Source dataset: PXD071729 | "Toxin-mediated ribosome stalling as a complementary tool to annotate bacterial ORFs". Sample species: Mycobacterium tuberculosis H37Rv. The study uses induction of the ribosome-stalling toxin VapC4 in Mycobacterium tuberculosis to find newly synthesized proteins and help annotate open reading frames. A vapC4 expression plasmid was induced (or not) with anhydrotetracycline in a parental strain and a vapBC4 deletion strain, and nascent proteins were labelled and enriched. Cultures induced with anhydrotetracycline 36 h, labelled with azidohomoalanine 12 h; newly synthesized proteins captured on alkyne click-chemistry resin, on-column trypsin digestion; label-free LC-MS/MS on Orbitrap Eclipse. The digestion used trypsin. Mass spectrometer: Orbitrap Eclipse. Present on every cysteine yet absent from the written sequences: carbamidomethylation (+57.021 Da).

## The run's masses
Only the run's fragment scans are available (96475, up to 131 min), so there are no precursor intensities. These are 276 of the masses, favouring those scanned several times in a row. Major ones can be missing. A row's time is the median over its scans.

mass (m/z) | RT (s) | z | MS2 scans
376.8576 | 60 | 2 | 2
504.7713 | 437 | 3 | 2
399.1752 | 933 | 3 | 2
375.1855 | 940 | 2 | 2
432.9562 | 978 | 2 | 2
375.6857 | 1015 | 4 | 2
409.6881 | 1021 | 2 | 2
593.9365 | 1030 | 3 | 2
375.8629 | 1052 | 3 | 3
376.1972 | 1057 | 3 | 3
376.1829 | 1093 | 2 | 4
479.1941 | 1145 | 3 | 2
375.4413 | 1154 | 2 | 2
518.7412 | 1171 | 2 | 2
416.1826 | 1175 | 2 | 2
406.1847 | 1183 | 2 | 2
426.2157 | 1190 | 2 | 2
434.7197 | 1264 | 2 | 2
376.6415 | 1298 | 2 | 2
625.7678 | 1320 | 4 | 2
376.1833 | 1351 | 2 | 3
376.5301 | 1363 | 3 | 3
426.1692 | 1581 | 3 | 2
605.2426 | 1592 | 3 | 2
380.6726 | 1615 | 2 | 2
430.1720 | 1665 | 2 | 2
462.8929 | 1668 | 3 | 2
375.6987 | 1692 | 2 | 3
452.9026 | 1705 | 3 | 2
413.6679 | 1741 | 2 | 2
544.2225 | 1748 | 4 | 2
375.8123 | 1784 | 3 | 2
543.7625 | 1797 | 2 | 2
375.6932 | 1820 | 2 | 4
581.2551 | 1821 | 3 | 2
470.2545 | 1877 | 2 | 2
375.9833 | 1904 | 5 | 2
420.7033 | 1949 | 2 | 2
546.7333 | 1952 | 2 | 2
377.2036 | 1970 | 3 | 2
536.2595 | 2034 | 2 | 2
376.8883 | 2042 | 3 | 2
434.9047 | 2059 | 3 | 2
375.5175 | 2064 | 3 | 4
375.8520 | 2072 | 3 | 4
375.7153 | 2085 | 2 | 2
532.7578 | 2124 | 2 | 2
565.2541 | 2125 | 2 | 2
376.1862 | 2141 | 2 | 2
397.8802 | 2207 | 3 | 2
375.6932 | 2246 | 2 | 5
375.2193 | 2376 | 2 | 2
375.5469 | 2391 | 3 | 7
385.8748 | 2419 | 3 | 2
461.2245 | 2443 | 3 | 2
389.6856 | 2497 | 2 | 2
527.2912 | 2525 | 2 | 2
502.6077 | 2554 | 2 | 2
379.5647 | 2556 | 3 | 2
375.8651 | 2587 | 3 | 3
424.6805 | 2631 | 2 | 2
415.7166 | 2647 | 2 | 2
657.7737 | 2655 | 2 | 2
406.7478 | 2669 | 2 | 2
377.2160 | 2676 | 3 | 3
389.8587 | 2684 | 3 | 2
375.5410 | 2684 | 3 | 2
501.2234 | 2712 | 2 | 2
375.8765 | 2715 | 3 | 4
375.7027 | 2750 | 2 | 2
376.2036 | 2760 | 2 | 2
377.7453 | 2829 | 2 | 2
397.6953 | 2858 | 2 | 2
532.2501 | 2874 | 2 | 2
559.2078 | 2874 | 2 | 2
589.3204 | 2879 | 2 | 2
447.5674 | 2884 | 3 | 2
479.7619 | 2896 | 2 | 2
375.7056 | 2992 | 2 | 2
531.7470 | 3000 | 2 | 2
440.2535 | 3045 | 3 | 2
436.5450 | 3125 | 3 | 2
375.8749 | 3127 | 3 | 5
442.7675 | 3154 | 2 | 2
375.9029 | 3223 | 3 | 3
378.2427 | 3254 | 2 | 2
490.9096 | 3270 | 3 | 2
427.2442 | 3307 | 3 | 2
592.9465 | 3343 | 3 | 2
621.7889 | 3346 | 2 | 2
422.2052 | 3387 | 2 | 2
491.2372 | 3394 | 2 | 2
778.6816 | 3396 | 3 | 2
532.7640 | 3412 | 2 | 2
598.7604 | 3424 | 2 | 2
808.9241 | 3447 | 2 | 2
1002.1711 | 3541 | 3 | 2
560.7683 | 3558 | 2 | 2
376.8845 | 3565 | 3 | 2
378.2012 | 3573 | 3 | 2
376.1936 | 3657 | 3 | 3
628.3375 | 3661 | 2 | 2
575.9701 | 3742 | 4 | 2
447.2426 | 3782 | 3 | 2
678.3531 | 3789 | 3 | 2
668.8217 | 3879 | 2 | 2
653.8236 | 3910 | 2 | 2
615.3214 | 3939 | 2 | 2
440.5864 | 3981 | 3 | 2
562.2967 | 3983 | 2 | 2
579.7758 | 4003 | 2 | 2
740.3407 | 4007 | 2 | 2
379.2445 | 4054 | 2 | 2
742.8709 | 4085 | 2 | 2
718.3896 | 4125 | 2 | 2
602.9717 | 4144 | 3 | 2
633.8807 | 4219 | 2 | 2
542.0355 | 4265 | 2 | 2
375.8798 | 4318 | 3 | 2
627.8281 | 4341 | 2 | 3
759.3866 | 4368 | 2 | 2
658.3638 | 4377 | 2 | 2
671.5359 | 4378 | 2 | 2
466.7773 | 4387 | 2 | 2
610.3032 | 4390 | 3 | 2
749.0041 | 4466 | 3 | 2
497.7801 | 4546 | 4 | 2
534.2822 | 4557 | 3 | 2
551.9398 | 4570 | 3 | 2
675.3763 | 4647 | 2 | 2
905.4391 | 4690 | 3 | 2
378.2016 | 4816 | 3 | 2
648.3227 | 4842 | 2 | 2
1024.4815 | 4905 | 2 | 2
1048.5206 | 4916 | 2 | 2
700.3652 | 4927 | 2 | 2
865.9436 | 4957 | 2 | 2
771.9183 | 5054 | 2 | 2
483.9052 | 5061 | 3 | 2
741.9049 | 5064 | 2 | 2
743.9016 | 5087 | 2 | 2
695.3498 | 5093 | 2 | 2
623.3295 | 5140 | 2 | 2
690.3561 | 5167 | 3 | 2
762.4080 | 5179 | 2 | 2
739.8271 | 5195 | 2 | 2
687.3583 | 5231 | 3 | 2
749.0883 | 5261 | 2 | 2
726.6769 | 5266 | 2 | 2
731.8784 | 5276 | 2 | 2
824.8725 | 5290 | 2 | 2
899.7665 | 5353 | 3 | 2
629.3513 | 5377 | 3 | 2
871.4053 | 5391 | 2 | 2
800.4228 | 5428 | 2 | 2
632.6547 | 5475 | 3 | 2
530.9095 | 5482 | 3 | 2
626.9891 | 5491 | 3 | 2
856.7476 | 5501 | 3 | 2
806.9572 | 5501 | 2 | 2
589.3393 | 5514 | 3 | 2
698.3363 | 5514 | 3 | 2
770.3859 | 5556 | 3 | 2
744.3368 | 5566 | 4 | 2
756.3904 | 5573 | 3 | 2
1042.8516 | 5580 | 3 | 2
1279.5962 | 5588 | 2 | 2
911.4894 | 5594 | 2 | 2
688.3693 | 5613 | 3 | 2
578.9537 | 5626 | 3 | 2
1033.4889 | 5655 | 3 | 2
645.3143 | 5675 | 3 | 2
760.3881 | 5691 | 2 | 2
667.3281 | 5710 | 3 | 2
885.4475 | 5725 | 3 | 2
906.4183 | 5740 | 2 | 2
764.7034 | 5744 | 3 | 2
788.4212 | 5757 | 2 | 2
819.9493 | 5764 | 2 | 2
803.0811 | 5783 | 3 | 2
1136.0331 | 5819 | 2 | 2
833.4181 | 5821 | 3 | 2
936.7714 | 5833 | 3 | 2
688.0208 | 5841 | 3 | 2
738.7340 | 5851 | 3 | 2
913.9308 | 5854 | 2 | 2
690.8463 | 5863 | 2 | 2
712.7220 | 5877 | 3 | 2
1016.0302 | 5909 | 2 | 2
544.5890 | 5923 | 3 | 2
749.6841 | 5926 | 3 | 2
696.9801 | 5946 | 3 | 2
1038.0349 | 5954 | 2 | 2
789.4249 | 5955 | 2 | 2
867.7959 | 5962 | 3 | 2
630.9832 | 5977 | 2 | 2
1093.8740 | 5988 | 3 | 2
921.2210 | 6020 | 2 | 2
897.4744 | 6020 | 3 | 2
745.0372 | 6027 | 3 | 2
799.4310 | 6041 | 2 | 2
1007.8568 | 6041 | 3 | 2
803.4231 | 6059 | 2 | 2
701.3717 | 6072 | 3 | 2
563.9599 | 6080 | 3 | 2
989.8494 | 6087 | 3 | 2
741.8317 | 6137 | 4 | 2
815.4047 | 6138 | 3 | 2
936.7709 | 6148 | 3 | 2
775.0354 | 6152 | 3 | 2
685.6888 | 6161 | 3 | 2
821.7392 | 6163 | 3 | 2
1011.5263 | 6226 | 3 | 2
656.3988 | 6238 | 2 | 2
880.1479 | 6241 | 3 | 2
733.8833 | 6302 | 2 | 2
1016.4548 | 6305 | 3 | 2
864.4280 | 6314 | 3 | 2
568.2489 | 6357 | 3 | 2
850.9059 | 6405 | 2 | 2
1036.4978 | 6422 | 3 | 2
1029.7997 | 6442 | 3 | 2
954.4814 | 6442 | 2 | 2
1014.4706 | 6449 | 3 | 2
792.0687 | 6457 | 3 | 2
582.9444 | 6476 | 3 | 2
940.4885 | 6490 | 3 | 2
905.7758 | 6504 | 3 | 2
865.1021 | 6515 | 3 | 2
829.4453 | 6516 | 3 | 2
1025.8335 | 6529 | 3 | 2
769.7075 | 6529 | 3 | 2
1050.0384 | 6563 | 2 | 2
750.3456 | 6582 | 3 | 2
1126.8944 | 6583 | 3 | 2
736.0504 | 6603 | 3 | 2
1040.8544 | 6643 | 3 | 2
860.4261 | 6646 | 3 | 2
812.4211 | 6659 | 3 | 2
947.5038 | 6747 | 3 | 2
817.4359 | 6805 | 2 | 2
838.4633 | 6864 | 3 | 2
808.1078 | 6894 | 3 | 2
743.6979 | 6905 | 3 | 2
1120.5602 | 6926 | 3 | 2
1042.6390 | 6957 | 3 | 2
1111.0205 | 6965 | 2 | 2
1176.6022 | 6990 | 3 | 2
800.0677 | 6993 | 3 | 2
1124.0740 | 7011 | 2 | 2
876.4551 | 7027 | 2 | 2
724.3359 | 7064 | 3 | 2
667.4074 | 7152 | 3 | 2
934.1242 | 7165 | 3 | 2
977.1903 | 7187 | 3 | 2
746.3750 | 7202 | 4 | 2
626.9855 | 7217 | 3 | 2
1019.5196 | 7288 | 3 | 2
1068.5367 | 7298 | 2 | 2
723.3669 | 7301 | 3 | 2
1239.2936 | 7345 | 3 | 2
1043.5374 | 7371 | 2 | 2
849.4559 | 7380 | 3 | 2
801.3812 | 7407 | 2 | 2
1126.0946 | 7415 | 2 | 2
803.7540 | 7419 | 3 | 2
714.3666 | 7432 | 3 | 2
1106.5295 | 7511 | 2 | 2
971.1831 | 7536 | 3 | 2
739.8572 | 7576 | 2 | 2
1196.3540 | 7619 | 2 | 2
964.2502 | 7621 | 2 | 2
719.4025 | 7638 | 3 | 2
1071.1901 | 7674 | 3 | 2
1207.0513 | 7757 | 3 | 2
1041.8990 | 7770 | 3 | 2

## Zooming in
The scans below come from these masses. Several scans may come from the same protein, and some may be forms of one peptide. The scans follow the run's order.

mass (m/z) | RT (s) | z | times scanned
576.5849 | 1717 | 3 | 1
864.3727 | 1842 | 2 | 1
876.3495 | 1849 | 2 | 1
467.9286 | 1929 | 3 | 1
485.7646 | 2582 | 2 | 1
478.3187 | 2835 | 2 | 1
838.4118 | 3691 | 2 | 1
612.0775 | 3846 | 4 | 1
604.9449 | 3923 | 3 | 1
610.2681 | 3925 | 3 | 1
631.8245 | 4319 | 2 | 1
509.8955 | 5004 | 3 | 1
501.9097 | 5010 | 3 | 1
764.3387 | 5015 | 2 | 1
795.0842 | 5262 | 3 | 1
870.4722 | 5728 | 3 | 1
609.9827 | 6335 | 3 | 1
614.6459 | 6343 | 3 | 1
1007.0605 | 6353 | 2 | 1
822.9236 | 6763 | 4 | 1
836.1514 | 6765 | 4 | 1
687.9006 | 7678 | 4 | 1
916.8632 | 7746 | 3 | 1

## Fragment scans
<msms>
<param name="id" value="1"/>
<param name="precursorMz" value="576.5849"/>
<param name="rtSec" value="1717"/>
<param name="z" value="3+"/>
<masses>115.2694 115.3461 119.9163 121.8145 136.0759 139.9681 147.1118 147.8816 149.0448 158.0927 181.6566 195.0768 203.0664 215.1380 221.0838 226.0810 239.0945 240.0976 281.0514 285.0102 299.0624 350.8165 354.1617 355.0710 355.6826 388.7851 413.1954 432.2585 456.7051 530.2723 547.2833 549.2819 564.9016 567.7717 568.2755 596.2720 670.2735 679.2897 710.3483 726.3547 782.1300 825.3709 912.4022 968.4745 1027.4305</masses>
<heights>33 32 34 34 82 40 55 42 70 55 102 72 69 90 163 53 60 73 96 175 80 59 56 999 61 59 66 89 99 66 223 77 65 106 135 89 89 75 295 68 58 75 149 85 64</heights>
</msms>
Peak labels: 136.0759 [immonium Y], 147.1118 [y1], 240.0976 [b2-H2O], 354.1617 [b3-NH3], 355.6826 [y5^2], 413.1954 [y6^2], 432.2585 [y3], 456.7051 [y7^2], 547.2833 [y4], 596.2720 [b5-H2O], 670.2735 [y11-H2O^2], 679.2897 [y11^2], 710.3483 [y5], 825.3709 [y6], 912.4022 [y7], 1027.4305 [y8]
What it could be:
  QEIENSDSDYDREK	99%

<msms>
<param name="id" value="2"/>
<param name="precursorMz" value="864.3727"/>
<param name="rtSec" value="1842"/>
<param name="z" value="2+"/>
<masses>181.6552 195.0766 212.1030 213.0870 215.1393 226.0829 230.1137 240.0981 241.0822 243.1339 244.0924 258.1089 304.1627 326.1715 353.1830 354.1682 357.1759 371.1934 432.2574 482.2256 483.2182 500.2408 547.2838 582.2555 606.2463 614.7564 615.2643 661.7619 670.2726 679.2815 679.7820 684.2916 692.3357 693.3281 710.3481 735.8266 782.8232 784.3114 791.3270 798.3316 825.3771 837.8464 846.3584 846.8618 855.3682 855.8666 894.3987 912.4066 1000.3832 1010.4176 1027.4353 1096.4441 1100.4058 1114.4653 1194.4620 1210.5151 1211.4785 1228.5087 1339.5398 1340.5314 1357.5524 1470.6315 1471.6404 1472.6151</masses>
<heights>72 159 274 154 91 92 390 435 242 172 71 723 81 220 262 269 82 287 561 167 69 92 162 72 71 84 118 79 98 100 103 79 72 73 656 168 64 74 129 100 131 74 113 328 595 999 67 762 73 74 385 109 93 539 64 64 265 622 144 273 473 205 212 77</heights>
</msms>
Same neutral mass as scan 1, in a different charge state, but 2 min later. Shared peaks include that scan's y3, y4, y5, y6, y7, y8 and y11^2.
Peak labels: 215.1393 [int. EI-CO], 226.0829 [int. EN-H2O], 230.1137 [a2], 240.0981 [b2-H2O], 241.0822 [b2-NH3], 243.1339 [int. EI], 244.0924 [int. EN], 258.1089 [b2], 353.1830 [b3-H2O], 354.1682 [b3-NH3], 357.1759 [int. IEN], 371.1934 [b3], 432.2574 [y3], 482.2256 [b4-H2O], 500.2408 [b4], 547.2838 [y4], 606.2463 [y10-NH3^2], 614.7564 [y10^2], 670.2726 [y11-H2O^2], 679.2815 [y11^2], 679.7820 [y11^2 isotope], 684.2916 [b6-NH3], 692.3357 [y5-H2O], 693.3281 [y5-NH3], 710.3481 [y5], 735.8266 [y12^2], 791.3270 [b13^2], 798.3316 [b7-H2O], 825.3771 [y6], 855.3682 [precursor-H2O^2], 855.8666 [precursor-NH3^2], 894.3987 [y7-H2O], 912.4066 [y7], 1000.3832 [b9-H2O], 1027.4353 [y8], 1114.4653 [y9], 1211.4785 [y10-NH3], 1228.5087 [y10], 1339.5398 [y11-H2O], 1340.5314 [y11-NH3], 1357.5524 [y11], 1470.6315 [y12], 1471.6404 [y12 isotope]
What it could be:
  QEIENSDSDYDREK	99%

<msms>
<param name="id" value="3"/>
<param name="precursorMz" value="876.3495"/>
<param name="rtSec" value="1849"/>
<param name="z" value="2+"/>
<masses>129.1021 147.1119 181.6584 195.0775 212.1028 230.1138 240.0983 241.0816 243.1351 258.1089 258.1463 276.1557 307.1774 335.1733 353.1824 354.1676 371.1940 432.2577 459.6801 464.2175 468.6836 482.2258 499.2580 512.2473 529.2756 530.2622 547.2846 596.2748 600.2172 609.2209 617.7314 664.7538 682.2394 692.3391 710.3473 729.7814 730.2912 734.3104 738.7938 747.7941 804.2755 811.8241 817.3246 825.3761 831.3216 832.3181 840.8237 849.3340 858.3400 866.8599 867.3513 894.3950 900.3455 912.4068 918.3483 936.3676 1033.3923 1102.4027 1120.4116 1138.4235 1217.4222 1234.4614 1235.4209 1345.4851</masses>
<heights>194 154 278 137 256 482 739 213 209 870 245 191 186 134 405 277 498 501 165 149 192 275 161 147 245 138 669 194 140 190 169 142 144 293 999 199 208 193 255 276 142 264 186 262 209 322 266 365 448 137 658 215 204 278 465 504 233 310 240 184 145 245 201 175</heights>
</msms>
Relative to scan 1, the neutral mass is about 23.95 Da heavier. The peaks in common include that scan's y1, y3, y4 and y5. Moved by the same mass, divided by the ion's charge: scan 1's y6 to 849.3340, y7 to 936.3676, y7^2 to 468.6836.
Peak labels: 129.1021 [y1-H2O], 147.1119 [y1], 230.1138 [a2], 240.0983 [b2-H2O], 241.0816 [b2-NH3], 243.1351 [int. EI], 258.1089 [b2], 258.1463 [y2-H2O], 276.1557 [y2], 353.1824 [b3-H2O], 354.1676 [b3-NH3], 371.1940 [b3], 432.2577 [y3], 459.6801 [y7-H2O^2], 468.6836 [y7^2], 482.2258 [b4-H2O], 529.2756 [y4-H2O], 530.2622 [y4-NH3], 547.2846 [y4], 617.7314 [y10-H2O^2], 692.3391 [y5-H2O], 710.3473 [y5], 738.7938 [y12-H2O^2], 747.7941 [y12^2], 831.3216 [y6-H2O], 849.3340 [y6], 867.3513 [precursor-H2O^2], 918.3483 [y7-H2O], 936.3676 [y7], 1120.4116 [y9-H2O], 1138.4235 [y9], 1234.4614 [y10-H2O]
What it could be:
  QEIENSDSDYDREK plus an aluminium ion in place of three protons (+23.958 Da), site not determined	90%

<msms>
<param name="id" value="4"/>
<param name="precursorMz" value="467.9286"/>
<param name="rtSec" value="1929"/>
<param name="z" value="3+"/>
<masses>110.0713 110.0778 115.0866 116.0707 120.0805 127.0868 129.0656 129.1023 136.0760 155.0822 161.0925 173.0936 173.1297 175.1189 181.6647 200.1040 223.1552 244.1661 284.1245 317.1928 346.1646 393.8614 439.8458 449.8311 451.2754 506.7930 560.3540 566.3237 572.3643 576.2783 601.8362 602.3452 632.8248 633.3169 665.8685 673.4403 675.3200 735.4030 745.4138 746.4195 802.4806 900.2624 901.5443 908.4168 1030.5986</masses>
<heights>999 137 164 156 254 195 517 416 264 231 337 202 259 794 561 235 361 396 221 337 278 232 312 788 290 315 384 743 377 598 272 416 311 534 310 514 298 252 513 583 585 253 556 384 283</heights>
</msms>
Peak labels: 129.0656 [b2], 129.1023 [y1-H2O], 200.1040 [b3], 451.2754 [y7^2], 506.7930 [y8-H2O^2], 560.3540 [y4], 566.3237 [y9^2], 601.8362 [y10^2], 665.8685 [y12^2], 673.4403 [y5], 802.4806 [y6], 901.5443 [y7], 1030.5986 [y8]
What it could be:
  AGAATEVELKERK	99%

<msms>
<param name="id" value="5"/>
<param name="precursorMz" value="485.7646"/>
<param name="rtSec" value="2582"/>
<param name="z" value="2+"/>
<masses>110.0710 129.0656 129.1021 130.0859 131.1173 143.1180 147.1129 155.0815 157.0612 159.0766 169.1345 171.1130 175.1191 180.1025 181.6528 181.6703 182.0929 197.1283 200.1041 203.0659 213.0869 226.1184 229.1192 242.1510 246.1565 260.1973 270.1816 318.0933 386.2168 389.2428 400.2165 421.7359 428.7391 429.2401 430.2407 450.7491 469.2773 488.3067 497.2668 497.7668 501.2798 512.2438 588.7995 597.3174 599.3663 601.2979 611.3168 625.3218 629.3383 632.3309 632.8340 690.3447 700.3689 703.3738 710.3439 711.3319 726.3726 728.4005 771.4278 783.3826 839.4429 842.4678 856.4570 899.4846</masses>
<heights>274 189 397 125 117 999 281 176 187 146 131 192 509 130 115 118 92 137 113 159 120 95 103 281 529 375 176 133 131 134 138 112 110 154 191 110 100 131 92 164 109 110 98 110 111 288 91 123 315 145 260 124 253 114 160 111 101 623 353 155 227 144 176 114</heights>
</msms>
Compared with scan 4, the neutral mass is about 431.25 Da lighter. Recurring here: that scan's b2 and b3. Shifted by that mass, divided by the ion's charge: scan 4's y10^2 to 386.2168 (y7^2 here).
Peak labels: 129.0656 [b2], 129.1021 [y1-H2O], 130.0859 [y1-NH3], 147.1129 [y1], 182.0929 [b3-H2O], 200.1041 [b3], 260.1973 [y2], 386.2168 [y7^2], 389.2428 [y3], 421.7359 [y8^2], 488.3067 [y4], 711.3319 [b8], 771.4278 [y7], 842.4678 [y8], 899.4846 [y9]
What it could be:
  AGAAT(-h2o)EVELK	60%
  AGAATE(-h2o)VELK	30%

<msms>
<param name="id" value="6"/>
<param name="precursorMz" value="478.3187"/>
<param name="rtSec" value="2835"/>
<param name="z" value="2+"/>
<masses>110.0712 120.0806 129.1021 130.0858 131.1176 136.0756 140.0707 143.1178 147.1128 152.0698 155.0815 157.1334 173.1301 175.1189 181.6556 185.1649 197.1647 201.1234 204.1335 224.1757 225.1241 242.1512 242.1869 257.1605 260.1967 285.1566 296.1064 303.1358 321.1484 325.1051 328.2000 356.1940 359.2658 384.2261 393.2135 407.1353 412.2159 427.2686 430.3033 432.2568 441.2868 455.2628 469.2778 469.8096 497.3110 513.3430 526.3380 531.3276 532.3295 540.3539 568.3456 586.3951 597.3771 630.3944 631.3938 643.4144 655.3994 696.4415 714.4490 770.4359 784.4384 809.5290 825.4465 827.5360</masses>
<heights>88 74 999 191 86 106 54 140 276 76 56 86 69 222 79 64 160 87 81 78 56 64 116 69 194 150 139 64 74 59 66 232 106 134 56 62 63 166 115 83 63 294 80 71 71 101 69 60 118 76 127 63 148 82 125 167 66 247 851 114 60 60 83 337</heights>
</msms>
Peak labels: 129.1021 [y1-H2O], 130.0858 [y1-NH3], 147.1128 [y1], 224.1757 [b2-H2O], 242.1512 [int. LAG], 242.1869 [b2], 260.1967 [y2], 285.1566 [int. AGGV], 359.2658 [y3], 427.2686 [b5], 430.3033 [y4], 469.8096 [precursor-NH3^2], 526.3380 [b6], 586.3951 [y6], 597.3771 [b7], 643.4144 [y7], 696.4415 [b8], 714.4490 [y8], 809.5290 [b9], 827.5360 [y9]
What it could be:
  KLAGGVAVIK	99%

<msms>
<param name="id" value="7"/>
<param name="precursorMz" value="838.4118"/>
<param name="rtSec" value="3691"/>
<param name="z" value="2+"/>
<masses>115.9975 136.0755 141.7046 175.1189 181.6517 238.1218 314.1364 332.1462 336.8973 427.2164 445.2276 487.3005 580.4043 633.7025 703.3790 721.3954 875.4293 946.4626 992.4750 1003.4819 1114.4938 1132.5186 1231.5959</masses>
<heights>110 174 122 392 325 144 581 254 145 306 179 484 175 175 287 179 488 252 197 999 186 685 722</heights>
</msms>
Peak labels: 175.1189 [y1], 314.1364 [b3-H2O], 332.1462 [b3], 427.2164 [b4-H2O], 445.2276 [b4], 487.3005 [y5], 703.3790 [y7], 875.4293 [y9], 946.4626 [y10], 1003.4819 [y11], 1132.5186 [y12], 1231.5959 [y13]
What it could be:
  ETTIVEGAGDTDAIAGR	99%

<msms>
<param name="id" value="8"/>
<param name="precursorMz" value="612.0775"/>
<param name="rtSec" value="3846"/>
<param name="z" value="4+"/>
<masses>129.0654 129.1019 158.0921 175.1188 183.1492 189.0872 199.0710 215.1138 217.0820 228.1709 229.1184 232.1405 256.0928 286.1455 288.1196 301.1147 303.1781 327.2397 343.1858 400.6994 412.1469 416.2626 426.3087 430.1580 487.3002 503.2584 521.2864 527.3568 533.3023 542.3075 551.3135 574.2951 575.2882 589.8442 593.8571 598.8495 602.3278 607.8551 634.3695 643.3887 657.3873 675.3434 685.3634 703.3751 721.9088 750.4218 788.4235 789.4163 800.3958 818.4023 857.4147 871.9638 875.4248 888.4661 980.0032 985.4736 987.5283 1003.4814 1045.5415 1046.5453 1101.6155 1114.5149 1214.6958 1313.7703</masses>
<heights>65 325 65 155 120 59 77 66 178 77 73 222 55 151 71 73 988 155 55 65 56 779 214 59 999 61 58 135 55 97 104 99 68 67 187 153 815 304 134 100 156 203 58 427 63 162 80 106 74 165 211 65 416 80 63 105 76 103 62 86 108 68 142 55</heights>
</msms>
Against scan 7, this peptide measures about 769.47 Da heavier. The peaks in common include scan 7's y1, y5, y7, y9 and y11. Shifted by that mass: that scan's b3 to 1101.6155 (b10 here), b4 to 1214.6958 (b11 here).
Peak labels: 129.0654 [int. GA], 158.0921 [y1-NH3], 175.1188 [y1], 189.0872 [int. DT-CO], 199.0710 [int. DT-H2O], 215.1138 [y2-NH3], 217.0820 [int. DT], 228.1709 [b2], 229.1184 [int. VE], 232.1405 [y2], 288.1196 [int. TDA], 301.1147 [int. GAGD], 303.1781 [y3], 327.2397 [b3], 343.1858 [y7-H2O^2], 400.6994 [y8-H2O^2], 416.2626 [y4], 426.3087 [b4], 487.3002 [y5], 527.3568 [b5], 542.3075 [b10-H2O^2], 551.3135 [b10^2], 598.8495 [b11-H2O^2], 602.3278 [y6], 607.8551 [b11^2], 657.3873 [b12^2], 685.3634 [y7-H2O], 703.3751 [y7], 721.9088 [b13^2], 750.4218 [b14^2], 800.3958 [y8-H2O], 818.4023 [y8], 857.4147 [y9-H2O], 871.9638 [b17^2], 875.4248 [y9], 980.0032 [b19^2], 985.4736 [y11-H2O], 1003.4814 [y11], 1101.6155 [b10], 1114.5149 [y12-H2O], 1214.6958 [b11], 1313.7703 [b12]
What it could be:
  KVVVTKDETTIVEGAGDTDAIAGR	99%
Likely also present: AAAAHVLPDAQLTAAEQR (3+), giving 503.2584 [y4], 521.2864 [b6], 574.2951 [y5], 634.3695 [b7], 675.3434 [y6], 788.4235 [y7], 987.5283 [y9], 1045.5415 [b11]

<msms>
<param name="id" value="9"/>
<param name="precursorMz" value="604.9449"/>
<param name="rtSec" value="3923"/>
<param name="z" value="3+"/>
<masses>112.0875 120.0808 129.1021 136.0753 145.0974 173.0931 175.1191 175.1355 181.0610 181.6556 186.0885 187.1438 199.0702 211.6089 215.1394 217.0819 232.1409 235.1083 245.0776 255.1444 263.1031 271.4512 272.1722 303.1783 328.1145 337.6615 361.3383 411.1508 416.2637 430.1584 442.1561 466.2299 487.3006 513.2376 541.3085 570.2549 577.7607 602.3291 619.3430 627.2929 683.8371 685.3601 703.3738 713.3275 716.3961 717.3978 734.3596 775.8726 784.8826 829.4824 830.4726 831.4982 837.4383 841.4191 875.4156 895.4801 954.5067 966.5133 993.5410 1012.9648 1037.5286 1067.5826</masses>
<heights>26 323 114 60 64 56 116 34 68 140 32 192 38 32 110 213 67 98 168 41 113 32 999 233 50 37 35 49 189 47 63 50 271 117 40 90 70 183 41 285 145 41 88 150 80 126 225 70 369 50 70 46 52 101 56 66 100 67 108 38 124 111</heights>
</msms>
Relative to scan 7, the neutral mass is about 137.00 Da heavier. The peaks in common include scan 7's y1, y5 and y7.
Peak labels: 112.0875 [immonium R-NH3], 175.1191 [y1], 186.0885 [int. GAG], 217.0819 [a2], 232.1409 [y2], 245.0776 [b2], 303.1783 [y3], 328.1145 [b3-H2O], 416.2637 [y4], 487.3006 [y5], 513.2376 [y11^2], 577.7607 [y12^2], 602.3291 [y6], 627.2929 [y13^2], 683.8371 [y14^2], 685.3601 [y7-H2O], 703.3738 [y7], 734.3596 [y15^2], 775.8726 [y16-H2O^2], 784.8826 [y16^2]
What it could be:
  DETTIVEGAGDTDAIAGR with a sodium ion in place of a proton (+21.982 Da) (unlocalised)	90%

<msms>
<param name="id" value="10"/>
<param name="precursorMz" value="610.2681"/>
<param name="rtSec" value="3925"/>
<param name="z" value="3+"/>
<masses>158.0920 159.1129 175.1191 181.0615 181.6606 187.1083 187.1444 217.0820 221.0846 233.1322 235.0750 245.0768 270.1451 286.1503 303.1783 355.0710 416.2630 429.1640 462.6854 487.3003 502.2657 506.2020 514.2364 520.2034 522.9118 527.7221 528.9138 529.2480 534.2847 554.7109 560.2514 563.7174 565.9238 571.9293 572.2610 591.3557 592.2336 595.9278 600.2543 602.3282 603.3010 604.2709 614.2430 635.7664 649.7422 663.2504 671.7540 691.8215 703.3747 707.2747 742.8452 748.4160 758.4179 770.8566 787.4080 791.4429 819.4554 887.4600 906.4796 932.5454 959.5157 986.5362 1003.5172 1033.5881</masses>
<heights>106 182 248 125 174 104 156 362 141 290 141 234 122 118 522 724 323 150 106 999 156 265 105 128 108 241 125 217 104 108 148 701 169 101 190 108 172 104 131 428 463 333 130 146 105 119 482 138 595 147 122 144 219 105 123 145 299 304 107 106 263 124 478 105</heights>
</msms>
Relative to scan 9, this peptide measures about 15.97 Da heavier. Recurring here: scan 9's b2, y1, y3, y4, y5, y6 and y7. Moved by the same mass, divided by the ion's charge: that scan's y14^2 to 691.8215.
Peak labels: 158.0920 [y1-NH3], 175.1191 [y1], 217.0820 [a2], 245.0768 [b2], 286.1503 [y3-NH3], 303.1783 [y3], 416.2630 [y4], 429.1640 [b4-H2O], 487.3003 [y5], 528.9138 [y16^3], 529.2480 [y16^3 isotope], 560.2514 [b5], 571.9293 [y17^3], 572.2610 [y17^3 isotope], 602.3282 [y6], 604.2709 [precursor-H2O^3], 691.8215 [y14^2], 703.3747 [y7]
What it could be:
  DETTIVEGAGDTDAIAGR with a calcium ion in place of two protons (+37.947 Da); the site is not settled	90%

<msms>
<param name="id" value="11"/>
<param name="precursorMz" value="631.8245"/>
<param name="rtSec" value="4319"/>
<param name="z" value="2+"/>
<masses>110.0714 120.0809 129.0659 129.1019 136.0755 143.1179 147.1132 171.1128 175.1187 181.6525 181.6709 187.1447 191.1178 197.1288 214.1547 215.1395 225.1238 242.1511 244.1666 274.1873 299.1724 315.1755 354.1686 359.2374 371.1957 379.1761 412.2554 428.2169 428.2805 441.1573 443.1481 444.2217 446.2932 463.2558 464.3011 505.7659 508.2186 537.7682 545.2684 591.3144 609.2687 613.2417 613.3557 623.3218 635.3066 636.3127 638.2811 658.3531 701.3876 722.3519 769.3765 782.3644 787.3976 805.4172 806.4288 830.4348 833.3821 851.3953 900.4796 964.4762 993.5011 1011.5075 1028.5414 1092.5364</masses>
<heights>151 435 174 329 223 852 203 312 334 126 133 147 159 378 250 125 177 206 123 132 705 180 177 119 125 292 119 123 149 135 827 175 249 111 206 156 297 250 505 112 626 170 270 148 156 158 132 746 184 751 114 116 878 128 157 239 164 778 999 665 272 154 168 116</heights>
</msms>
Peak labels: 143.1179 [a2], 171.1128 [b2], 175.1187 [y1], 299.1724 [b3], 315.1755 [y3-CH4SO], 371.1957 [int. QLE], 379.1761 [y3], 412.2554 [b4], 444.2217 [y4-CH4SO], 508.2186 [y4], 537.7682 [y9-H2O^2], 545.2684 [y5-CH4SO], 609.2687 [y5], 658.3531 [y6-CH4SO], 722.3519 [y6], 787.3976 [y7-CH4SO], 833.3821 [y7-H2O], 851.3953 [y7], 900.4796 [y8-CH4SO], 964.4762 [y8], 1028.5414 [y9-CH4SO], 1092.5364 [y9]
What it could be:
  GLQLELTEGM(ox)R	99%

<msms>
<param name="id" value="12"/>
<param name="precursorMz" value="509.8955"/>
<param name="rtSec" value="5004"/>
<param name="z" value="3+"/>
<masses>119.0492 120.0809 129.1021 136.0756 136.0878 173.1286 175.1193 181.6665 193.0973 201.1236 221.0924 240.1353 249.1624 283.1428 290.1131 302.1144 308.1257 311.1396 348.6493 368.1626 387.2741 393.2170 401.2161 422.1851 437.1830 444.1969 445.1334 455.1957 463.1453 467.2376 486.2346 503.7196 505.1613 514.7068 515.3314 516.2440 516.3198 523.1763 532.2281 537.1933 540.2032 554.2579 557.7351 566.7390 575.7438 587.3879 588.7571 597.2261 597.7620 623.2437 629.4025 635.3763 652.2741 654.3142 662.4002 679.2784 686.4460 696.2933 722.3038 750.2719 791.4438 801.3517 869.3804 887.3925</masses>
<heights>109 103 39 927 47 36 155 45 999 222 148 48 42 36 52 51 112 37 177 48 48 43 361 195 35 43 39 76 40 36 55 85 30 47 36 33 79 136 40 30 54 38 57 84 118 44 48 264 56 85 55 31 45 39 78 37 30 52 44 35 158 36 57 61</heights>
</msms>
Peak labels: 120.0809 [immonium F], 136.0756 [immonium Y], 173.1286 [int. IS-CO], 175.1193 [y1], 193.0973 [a2], 201.1236 [int. IS], 221.0924 [b2], 283.1428 [int. YF-CO], 290.1131 [int. SGY-H2O], 308.1257 [int. SGY], 311.1396 [int. YF], 368.1626 [int. GYF], 401.2161 [y3], 444.1969 [y7^2], 455.1957 [int. SGYF], 523.1763 [y4-NH3], 540.2032 [y4], 588.7571 [y10-H2O^2], 597.7620 [y10^2], 623.2437 [y5-H2O], 722.3038 [y6-H2O], 869.3804 [y7-H2O], 887.3925 [y7]
What it could be:
  GYISGYFVTDPER, carrying an aluminium ion in place of three protons (+23.958 Da) at an undetermined site	90%

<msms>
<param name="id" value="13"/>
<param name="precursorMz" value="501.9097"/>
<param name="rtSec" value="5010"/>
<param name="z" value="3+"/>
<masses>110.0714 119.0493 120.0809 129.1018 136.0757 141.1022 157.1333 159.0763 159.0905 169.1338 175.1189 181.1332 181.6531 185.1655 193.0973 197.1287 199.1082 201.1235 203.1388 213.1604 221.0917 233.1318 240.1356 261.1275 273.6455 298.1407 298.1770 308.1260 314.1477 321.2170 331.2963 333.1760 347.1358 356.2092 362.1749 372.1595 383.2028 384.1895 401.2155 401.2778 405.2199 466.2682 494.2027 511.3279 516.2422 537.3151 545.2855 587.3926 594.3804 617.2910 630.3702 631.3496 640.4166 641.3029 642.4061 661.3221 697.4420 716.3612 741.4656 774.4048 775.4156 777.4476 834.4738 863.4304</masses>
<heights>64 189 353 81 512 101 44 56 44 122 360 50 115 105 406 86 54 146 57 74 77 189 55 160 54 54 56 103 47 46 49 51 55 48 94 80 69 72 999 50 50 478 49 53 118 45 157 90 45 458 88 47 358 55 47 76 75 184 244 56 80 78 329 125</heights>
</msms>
Relative to scan 12, this peptide measures about 23.96 Da lighter. The peaks in common include scan 12's b2, y1 and y3. Shifted by that mass: scan 12's y4 to 516.2422, y7 to 863.4304.
Peak labels: 120.0809 [immonium F], 136.0757 [immonium Y], 175.1189 [y1], 193.0973 [a2], 201.1235 [int. IS], 221.0917 [b2], 308.1260 [int. SGY], 383.2028 [y3-H2O], 384.1895 [y3-NH3], 401.2155 [y3], 516.2422 [y4], 617.2910 [y5], 641.3029 [b6], 716.3612 [y6], 863.4304 [y7]
What it could be:
  GYISGYFVTDPER	99%

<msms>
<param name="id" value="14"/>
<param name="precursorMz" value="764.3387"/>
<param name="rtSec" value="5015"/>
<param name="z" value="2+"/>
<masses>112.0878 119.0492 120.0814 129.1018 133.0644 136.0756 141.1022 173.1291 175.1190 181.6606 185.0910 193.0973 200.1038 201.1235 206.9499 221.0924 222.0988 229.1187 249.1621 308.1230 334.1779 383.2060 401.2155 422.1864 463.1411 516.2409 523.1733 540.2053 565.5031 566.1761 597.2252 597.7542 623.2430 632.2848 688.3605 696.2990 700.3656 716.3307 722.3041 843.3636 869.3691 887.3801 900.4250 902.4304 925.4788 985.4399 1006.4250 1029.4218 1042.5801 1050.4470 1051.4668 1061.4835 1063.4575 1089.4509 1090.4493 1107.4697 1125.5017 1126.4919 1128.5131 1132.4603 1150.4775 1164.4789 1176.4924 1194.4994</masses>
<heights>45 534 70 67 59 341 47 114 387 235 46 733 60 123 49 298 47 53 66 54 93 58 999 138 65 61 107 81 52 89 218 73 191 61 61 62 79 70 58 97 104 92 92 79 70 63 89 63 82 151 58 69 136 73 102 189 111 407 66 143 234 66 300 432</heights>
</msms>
The same neutral mass as scan 12, at another charge and at about the same time. The peaks in common include scan 12's b2, y1, y3, y4, y7 and y10^2.
Peak labels: 112.0878 [immonium R-NH3], 120.0814 [immonium F], 136.0756 [immonium Y], 173.1291 [int. IS-CO], 175.1190 [y1], 193.0973 [a2], 201.1235 [int. IS], 221.0924 [b2], 308.1230 [int. SGY], 334.1779 [b3], 383.2060 [y3-H2O], 401.2155 [y3], 523.1733 [y4-NH3], 540.2053 [y4], 597.7542 [y10^2], 623.2430 [y5-H2O], 722.3041 [y6-H2O], 869.3691 [y7-H2O], 887.3801 [y7], 1050.4470 [y8], 1089.4509 [y9-H2O], 1090.4493 [y9-NH3], 1107.4697 [y9], 1176.4924 [y10-H2O], 1194.4994 [y10]
What it could be:
  GYISGYFVTDPER with an aluminium ion in place of three protons (+23.958 Da) (unlocalised)	90%

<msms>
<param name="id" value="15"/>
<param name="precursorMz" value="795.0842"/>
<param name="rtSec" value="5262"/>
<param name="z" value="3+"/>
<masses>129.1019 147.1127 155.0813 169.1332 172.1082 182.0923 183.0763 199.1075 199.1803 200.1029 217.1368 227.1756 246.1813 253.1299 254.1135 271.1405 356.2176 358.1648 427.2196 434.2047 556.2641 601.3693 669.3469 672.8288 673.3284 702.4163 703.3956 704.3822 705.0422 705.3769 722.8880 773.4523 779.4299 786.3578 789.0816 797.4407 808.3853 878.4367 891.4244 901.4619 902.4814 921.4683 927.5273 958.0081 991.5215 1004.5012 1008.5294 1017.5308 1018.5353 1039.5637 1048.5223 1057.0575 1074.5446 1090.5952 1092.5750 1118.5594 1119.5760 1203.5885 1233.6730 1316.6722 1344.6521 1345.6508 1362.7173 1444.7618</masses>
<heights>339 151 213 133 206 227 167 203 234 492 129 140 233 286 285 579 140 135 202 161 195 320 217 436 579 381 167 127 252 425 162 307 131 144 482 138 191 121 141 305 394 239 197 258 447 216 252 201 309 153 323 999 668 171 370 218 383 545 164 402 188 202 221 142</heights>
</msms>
Peak labels: 129.1019 [y1-H2O], 147.1127 [y1], 172.1082 [a2], 182.0923 [b2-H2O], 183.0763 [b2-NH3], 199.1075 [int. PT], 200.1029 [b2], 246.1813 [y2], 253.1299 [b3-H2O], 254.1135 [b3-NH3], 271.1405 [b3], 427.2196 [int. PTLD], 556.2641 [int. PTLDE], 601.3693 [y6], 669.3469 [int. PTLDEL], 702.4163 [y7], 705.0422 [y20^3], 705.3769 [y20^3 isotope], 722.8880 [y14^2], 773.4523 [y8], 779.4299 [y15^2], 789.0816 [precursor-H2O^3], 808.3853 [b8-H2O], 901.4619 [y17^2], 921.4683 [b9-H2O], 958.0081 [y18^2], 1008.5294 [y19^2], 1017.5308 [y10], 1057.0575 [y20^2], 1074.5446 [y11], 1092.5750 [y21^2], 1119.5760 [y22-NH3^2], 1203.5885 [y12], 1316.6722 [y13], 1444.7618 [y14]
What it could be:
  QAAPTLDELKLEGDEATGANIVK	99%

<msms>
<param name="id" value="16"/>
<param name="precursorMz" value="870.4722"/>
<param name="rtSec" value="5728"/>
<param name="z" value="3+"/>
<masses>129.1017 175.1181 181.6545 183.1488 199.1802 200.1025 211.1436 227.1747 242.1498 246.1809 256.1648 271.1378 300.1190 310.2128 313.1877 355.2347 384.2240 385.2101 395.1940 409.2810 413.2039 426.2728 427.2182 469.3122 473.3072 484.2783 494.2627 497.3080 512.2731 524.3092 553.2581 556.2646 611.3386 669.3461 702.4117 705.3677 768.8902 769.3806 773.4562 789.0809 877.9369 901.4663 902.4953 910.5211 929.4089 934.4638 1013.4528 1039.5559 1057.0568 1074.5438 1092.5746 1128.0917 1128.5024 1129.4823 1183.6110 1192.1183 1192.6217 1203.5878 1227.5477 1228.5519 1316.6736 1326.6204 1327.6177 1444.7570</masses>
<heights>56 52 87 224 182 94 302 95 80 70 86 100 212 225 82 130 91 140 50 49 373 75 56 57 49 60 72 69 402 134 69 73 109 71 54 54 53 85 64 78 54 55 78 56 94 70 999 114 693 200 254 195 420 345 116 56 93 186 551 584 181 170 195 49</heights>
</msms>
Against scan 15, this peptide measures about 226.16 Da heavier. The peaks in common include that scan's y8, y11, y12, y13, y14, y17^2, y20^2 and y21^2. Moved by the same mass: that scan's b2 to 426.2728 (b4 here), b3 to 497.3080 (b5 here).
Peak labels: 129.1017 [y1-H2O], 199.1802 [a2], 227.1747 [b2], 246.1809 [y2], 313.1877 [int. LQA], 355.2347 [b3], 384.2240 [int. LQAA], 426.2728 [b4], 427.2182 [int. PTLD], 469.3122 [a5], 473.3072 [y4], 497.3080 [b5], 556.2646 [int. PTLDE], 669.3461 [int. PTLDEL], 702.4117 [y7], 773.4562 [y8], 901.4663 [y17^2], 902.4953 [y9], 1057.0568 [y20^2], 1074.5438 [y11], 1092.5746 [y21^2], 1128.0917 [y22^2], 1183.6110 [y23-NH3^2], 1192.1183 [y23^2], 1192.6217 [y23^2 isotope], 1203.5878 [y12], 1316.6736 [y13], 1444.7570 [y14]
What it could be:
  LLQAAPTLDELKLEGDEATGANIVK	99%

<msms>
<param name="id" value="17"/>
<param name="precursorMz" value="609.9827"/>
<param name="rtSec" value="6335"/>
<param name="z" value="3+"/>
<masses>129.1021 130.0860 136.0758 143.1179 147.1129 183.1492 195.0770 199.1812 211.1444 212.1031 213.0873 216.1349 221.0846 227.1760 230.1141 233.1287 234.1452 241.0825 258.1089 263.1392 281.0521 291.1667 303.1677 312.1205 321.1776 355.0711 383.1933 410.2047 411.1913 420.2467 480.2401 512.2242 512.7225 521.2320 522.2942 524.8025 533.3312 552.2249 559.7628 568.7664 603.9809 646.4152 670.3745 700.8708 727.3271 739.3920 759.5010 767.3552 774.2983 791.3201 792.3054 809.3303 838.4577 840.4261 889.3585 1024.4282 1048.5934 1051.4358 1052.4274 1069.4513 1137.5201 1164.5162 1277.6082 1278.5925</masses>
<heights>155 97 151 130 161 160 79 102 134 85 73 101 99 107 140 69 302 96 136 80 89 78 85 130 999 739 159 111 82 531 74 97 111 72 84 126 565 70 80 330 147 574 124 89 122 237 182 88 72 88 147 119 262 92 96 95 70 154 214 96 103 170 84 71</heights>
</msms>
Peak labels: 129.1021 [y1-H2O], 130.0860 [y1-NH3], 136.0758 [immonium Y], 147.1129 [y1], 199.1812 [int. IL-CO], 216.1349 [y2-H2O], 227.1760 [int. IL], 230.1141 [a2], 234.1452 [y2], 241.0825 [b2-NH3], 258.1089 [b2], 303.1677 [y3-H2O], 312.1205 [b3-NH3], 321.1776 [y3], 410.2047 [b4-H2O], 411.1913 [b4-NH3], 420.2467 [y4], 533.3312 [y5], 603.9809 [precursor-H2O^3], 646.4152 [y6], 700.8708 [y12^2], 759.5010 [y7], 791.3201 [b7-H2O], 792.3054 [b7-NH3], 809.3303 [b7], 889.3585 [b8-NH3], 1051.4358 [b9-H2O], 1052.4274 [b9-NH3], 1069.4513 [b9], 1164.5162 [b10-H2O], 1277.6082 [b11-H2O], 1278.5925 [b11-NH3]
What it could be:
  QEAVLEDPYILLVSSK plus an aluminium ion in place of three protons (+23.958 Da), site not determined	90%

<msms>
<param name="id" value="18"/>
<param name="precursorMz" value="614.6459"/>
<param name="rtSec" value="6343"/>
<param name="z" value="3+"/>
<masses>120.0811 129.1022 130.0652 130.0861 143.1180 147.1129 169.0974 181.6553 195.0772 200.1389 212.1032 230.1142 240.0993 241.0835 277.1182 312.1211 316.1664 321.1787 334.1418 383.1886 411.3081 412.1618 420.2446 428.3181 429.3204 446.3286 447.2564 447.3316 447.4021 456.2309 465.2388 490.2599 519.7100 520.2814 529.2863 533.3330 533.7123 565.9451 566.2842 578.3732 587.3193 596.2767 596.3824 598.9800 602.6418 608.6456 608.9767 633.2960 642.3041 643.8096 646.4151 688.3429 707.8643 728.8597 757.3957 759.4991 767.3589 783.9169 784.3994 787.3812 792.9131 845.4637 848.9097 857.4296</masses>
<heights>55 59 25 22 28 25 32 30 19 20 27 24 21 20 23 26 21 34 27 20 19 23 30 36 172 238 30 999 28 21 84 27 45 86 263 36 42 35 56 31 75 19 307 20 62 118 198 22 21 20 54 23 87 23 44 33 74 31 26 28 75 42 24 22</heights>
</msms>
Compared with scan 17, this peptide measures about 13.99 Da heavier. Shared peaks include scan 17's y1, y3, y4, y5, y6 and y7. Moved by the same mass, divided by the ion's charge: scan 17's y12^2 to 707.8643.
Peak labels: 129.1022 [y1-H2O], 130.0861 [y1-NH3], 147.1129 [y1], 230.1142 [a2], 240.0993 [b2-H2O], 241.0835 [b2-NH3], 312.1211 [b3-NH3], 321.1787 [y3], 420.2446 [y4], 533.3330 [y5], 608.6456 [precursor-H2O^3], 608.9767 [precursor-NH3^3], 642.3041 [y11-H2O^2], 646.4151 [y6], 707.8643 [y12^2], 757.3957 [y13^2], 759.4991 [y7], 783.9169 [y14-H2O^2], 784.3994 [y14-NH3^2], 792.9131 [y14^2], 848.9097 [y15-NH3^2], 857.4296 [y15^2]
What it could be:
  QEAVLEDPYILLVSSK with a calcium ion in place of two protons (+37.947 Da); the site is not settled	90%

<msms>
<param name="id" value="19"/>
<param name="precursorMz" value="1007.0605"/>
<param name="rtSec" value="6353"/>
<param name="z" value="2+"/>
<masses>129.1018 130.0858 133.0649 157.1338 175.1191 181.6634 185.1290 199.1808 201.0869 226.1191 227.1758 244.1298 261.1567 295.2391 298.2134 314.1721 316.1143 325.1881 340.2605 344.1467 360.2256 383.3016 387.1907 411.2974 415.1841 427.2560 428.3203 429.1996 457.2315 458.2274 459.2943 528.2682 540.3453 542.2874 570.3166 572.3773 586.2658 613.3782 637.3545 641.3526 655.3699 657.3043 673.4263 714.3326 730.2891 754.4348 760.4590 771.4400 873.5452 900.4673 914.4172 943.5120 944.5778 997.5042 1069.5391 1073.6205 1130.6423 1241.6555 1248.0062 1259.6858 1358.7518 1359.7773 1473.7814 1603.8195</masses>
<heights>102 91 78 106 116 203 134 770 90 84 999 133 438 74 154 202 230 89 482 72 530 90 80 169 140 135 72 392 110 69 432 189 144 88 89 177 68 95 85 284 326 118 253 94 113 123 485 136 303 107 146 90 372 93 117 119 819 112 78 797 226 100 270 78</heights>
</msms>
Peak labels: 129.1018 [y1-H2O], 130.0858 [y1-NH3], 157.1338 [int. IA-CO], 185.1290 [int. IA], 199.1808 [a2], 201.0869 [int. AE], 227.1758 [b2], 244.1298 [y2-NH3], 261.1567 [y2], 298.2134 [int. IIA], 314.1721 [int. IAE], 316.1143 [int. AED], 340.2605 [b3], 344.1467 [int. EDV], 360.2256 [y3], 383.3016 [a4], 411.2974 [b4], 415.1841 [int. AEDV], 427.2560 [int. IIAE], 429.1996 [int. IAED], 459.2943 [y4], 540.3453 [b5], 572.3773 [y5], 637.3545 [b6-H2O], 655.3699 [b6], 673.4263 [y6], 754.4348 [b7], 760.4590 [y7], 873.5452 [y8], 944.5778 [y9], 1069.5391 [b10], 1073.6205 [y10], 1130.6423 [y11], 1259.6858 [y12], 1358.7518 [y13], 1473.7814 [y14]
What it could be:
  LIIAEDVEGEALSTLVVNK	99%

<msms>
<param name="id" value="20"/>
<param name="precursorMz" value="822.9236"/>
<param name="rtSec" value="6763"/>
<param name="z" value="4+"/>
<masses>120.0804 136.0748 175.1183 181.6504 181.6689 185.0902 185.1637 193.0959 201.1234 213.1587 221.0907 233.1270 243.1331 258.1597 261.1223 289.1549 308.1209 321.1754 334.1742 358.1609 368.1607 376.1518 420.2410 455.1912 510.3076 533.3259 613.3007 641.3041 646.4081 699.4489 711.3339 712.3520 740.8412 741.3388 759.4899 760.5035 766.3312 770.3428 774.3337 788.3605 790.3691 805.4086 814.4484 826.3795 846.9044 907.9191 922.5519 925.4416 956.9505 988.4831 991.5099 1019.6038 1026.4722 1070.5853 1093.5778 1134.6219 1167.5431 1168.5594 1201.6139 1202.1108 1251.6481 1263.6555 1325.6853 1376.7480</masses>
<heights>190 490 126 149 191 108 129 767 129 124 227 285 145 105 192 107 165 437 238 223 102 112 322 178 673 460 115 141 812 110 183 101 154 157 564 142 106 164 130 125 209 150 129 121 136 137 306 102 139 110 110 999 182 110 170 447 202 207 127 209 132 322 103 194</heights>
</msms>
Relative to scan 18, this peptide measures about 1446.75 Da heavier. Recurring here: that scan's y3, y4, y5, y6 and y7.
Peak labels: 120.0804 [immonium F], 136.0748 [immonium Y], 185.1637 [int. VL-CO], 193.0959 [a2], 201.1234 [int. IS], 213.1587 [int. VL], 221.0907 [b2], 233.1270 [int. PY-CO], 243.1331 [int. LE], 258.1597 [y5-H2O^2], 261.1223 [int. PY], 308.1209 [int. SGY], 321.1754 [y3], 334.1742 [b3], 358.1609 [int. LED], 368.1607 [int. GYF], 420.2410 [y4], 455.1912 [int. SGYF], 510.3076 [y9^2], 533.3259 [y5], 646.4081 [y6], 711.3339 [int. PERQEA], 759.4899 [y7], 770.3428 [b7-H2O], 788.3605 [b7], 922.5519 [y8], 956.9505 [b17^2], 988.4831 [b9], 1019.6038 [y9], 1093.5778 [y19^2], 1134.6219 [y10], 1201.6139 [y21^2], 1202.1108 [y21^2 isotope], 1263.6555 [y11], 1376.7480 [y12]
What it could be:
  GYISGYFVTDPERQEAVLEDPYILLVSSK	99%

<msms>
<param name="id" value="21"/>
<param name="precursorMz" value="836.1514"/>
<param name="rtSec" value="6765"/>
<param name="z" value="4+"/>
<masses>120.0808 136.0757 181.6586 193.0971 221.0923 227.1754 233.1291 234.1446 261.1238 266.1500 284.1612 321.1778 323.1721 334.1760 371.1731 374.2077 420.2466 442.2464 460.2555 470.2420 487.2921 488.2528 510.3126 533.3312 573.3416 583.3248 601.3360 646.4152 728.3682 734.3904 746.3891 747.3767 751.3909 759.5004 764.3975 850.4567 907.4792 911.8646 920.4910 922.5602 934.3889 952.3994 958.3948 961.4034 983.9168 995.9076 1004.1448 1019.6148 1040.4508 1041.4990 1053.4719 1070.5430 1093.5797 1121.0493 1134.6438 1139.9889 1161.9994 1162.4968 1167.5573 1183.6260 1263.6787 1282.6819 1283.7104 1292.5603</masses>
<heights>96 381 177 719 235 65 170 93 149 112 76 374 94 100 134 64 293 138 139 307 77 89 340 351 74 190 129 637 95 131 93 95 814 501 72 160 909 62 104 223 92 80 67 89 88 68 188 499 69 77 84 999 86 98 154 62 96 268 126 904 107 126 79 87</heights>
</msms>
Peak labels: 120.0808 [immonium F], 136.0757 [immonium Y], 193.0971 [a2], 221.0923 [b2], 234.1446 [y2], 321.1778 [y3], 334.1760 [b3], 374.2077 [int. PYI], 420.2466 [y4], 487.2921 [int. PYIL], 510.3126 [y9^2], 533.3312 [y5], 646.4152 [y6], 759.5004 [y7], 922.5602 [y8], 1019.6148 [y9], 1134.6438 [y10], 1161.9994 [b20^2], 1263.6787 [y11]
What it could be:
  GYISGYFVTDPERQEAVLEDPYILLVSSK + an iron(III) ion in place of three protons (+52.911 Da) (site open)	40%

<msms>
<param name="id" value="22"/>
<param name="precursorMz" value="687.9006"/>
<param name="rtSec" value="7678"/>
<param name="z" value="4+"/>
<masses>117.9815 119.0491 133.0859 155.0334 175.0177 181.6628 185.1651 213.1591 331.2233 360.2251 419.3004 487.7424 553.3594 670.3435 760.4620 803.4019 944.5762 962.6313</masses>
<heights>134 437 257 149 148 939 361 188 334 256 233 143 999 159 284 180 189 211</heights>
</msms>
Against scan 19, this peptide measures about 735.47 Da heavier. Recurring here: that scan's y3, y7 and y9. Moved by the same mass: that scan's b2 to 962.6313 (b10 here).
Peak labels: 185.1651 [a2], 213.1591 [b2], 360.2251 [y3], 760.4620 [y7], 944.5762 [y9], 962.6313 [b10]
What it could be:
  VIGAGKPLLIIAEDVEGEALSTLVVNK	60%

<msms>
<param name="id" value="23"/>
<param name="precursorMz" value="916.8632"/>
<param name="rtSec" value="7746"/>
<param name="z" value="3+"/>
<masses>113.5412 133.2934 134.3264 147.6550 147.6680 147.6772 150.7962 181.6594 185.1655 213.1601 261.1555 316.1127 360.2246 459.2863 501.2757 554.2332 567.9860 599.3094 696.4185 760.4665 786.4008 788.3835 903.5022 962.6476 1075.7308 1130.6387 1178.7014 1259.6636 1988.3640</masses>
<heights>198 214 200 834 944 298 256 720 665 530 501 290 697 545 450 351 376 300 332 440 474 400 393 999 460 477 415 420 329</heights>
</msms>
Against scan 19, the neutral mass is about 735.46 Da heavier. Shared peaks include scan 19's y2, y3, y4, y7, y11 and y12. Moved by the same mass: that scan's b2 to 962.6476 (b10 here), b3 to 1075.7308 (b11 here).
Peak labels: 185.1655 [a2], 213.1601 [b2], 261.1555 [y2], 316.1127 [int. AED], 360.2246 [y3], 459.2863 [y4], 760.4665 [y7], 962.6476 [b10], 1075.7308 [b11], 1130.6387 [y11], 1259.6636 [y12]
What it could be:
  VIGAGKPLLIIAEDVEGEALSTLVVNK	90%

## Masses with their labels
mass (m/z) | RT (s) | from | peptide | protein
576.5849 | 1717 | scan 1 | QEIENSDSDYDREK | groEL2
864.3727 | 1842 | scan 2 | QEIENSDSDYDREK | groEL2
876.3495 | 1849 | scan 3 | QEIENSDSDYDREK, carrying an aluminium ion in place of three protons (+23.958 Da) at an undetermined site | groEL2
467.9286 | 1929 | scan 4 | AGAATEVELKERK | groEL2
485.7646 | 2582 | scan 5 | AGAAT(-h2o)EVELK (site uncertain) | groEL2
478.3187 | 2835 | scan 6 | KLAGGVAVIK | groEL2 (or a close relative)
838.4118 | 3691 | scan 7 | ETTIVEGAGDTDAIAGR | groEL2
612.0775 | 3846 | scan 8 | KVVVTKDETTIVEGAGDTDAIAGR | groEL2
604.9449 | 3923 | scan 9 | DETTIVEGAGDTDAIAGR with a sodium ion in place of a proton (+21.982 Da); the site is not settled | groEL2
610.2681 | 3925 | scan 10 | DETTIVEGAGDTDAIAGR plus a calcium ion in place of two protons (+37.947 Da), site not determined | groEL2
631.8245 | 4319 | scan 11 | GLQLELTEGM(ox)R | groEL2
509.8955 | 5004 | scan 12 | GYISGYFVTDPER and an aluminium ion in place of three protons (+23.958 Da), position not fixed by the fragments | groEL2
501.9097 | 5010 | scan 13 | GYISGYFVTDPER | groEL2
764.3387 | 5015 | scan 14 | GYISGYFVTDPER with an aluminium ion in place of three protons (+23.958 Da); the site is not settled | groEL2
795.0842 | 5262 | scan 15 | QAAPTLDELKLEGDEATGANIVK | groEL2
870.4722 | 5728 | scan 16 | LLQAAPTLDELKLEGDEATGANIVK | groEL2
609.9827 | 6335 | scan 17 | QEAVLEDPYILLVSSK, carrying an aluminium ion in place of three protons (+23.958 Da) at an undetermined site | groEL2
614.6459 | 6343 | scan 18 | QEAVLEDPYILLVSSK with a calcium ion in place of two protons (+37.947 Da); the site is not settled | groEL2
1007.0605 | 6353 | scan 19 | LIIAEDVEGEALSTLVVNK | groEL2
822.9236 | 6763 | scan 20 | GYISGYFVTDPERQEAVLEDPYILLVSSK | groEL2
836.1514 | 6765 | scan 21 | GYISGYFVTDPERQEAVLEDPYILLVSSK plus an iron(III) ion in place of three protons (+52.911 Da), site not determined (only a guess) | groEL2, if the peptide is right
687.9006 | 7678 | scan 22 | VIGAGKPLLIIAEDVEGEALSTLVVNK (uncertain) | groEL2, if the peptide is right
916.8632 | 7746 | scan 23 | VIGAGKPLLIIAEDVEGEALSTLVVNK | groEL2

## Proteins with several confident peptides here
- Scans 1, 2, 3, 4, 5, 6, 7, 8, 9, 10, 11, 12, 13, 14, 15, 16, 17, 18, 19, 20 and 23: 15 peptides of Chaperonin GroEL 2 (groEL2, P9WPE7). These scans cover residues 182-192, 196-224, 238-264, 320-343, 349-362, 369-391 and 417-441 of its 540 residues. 1 of the peptides could also come from a close relative. Scans 21 and 22 may belong here too.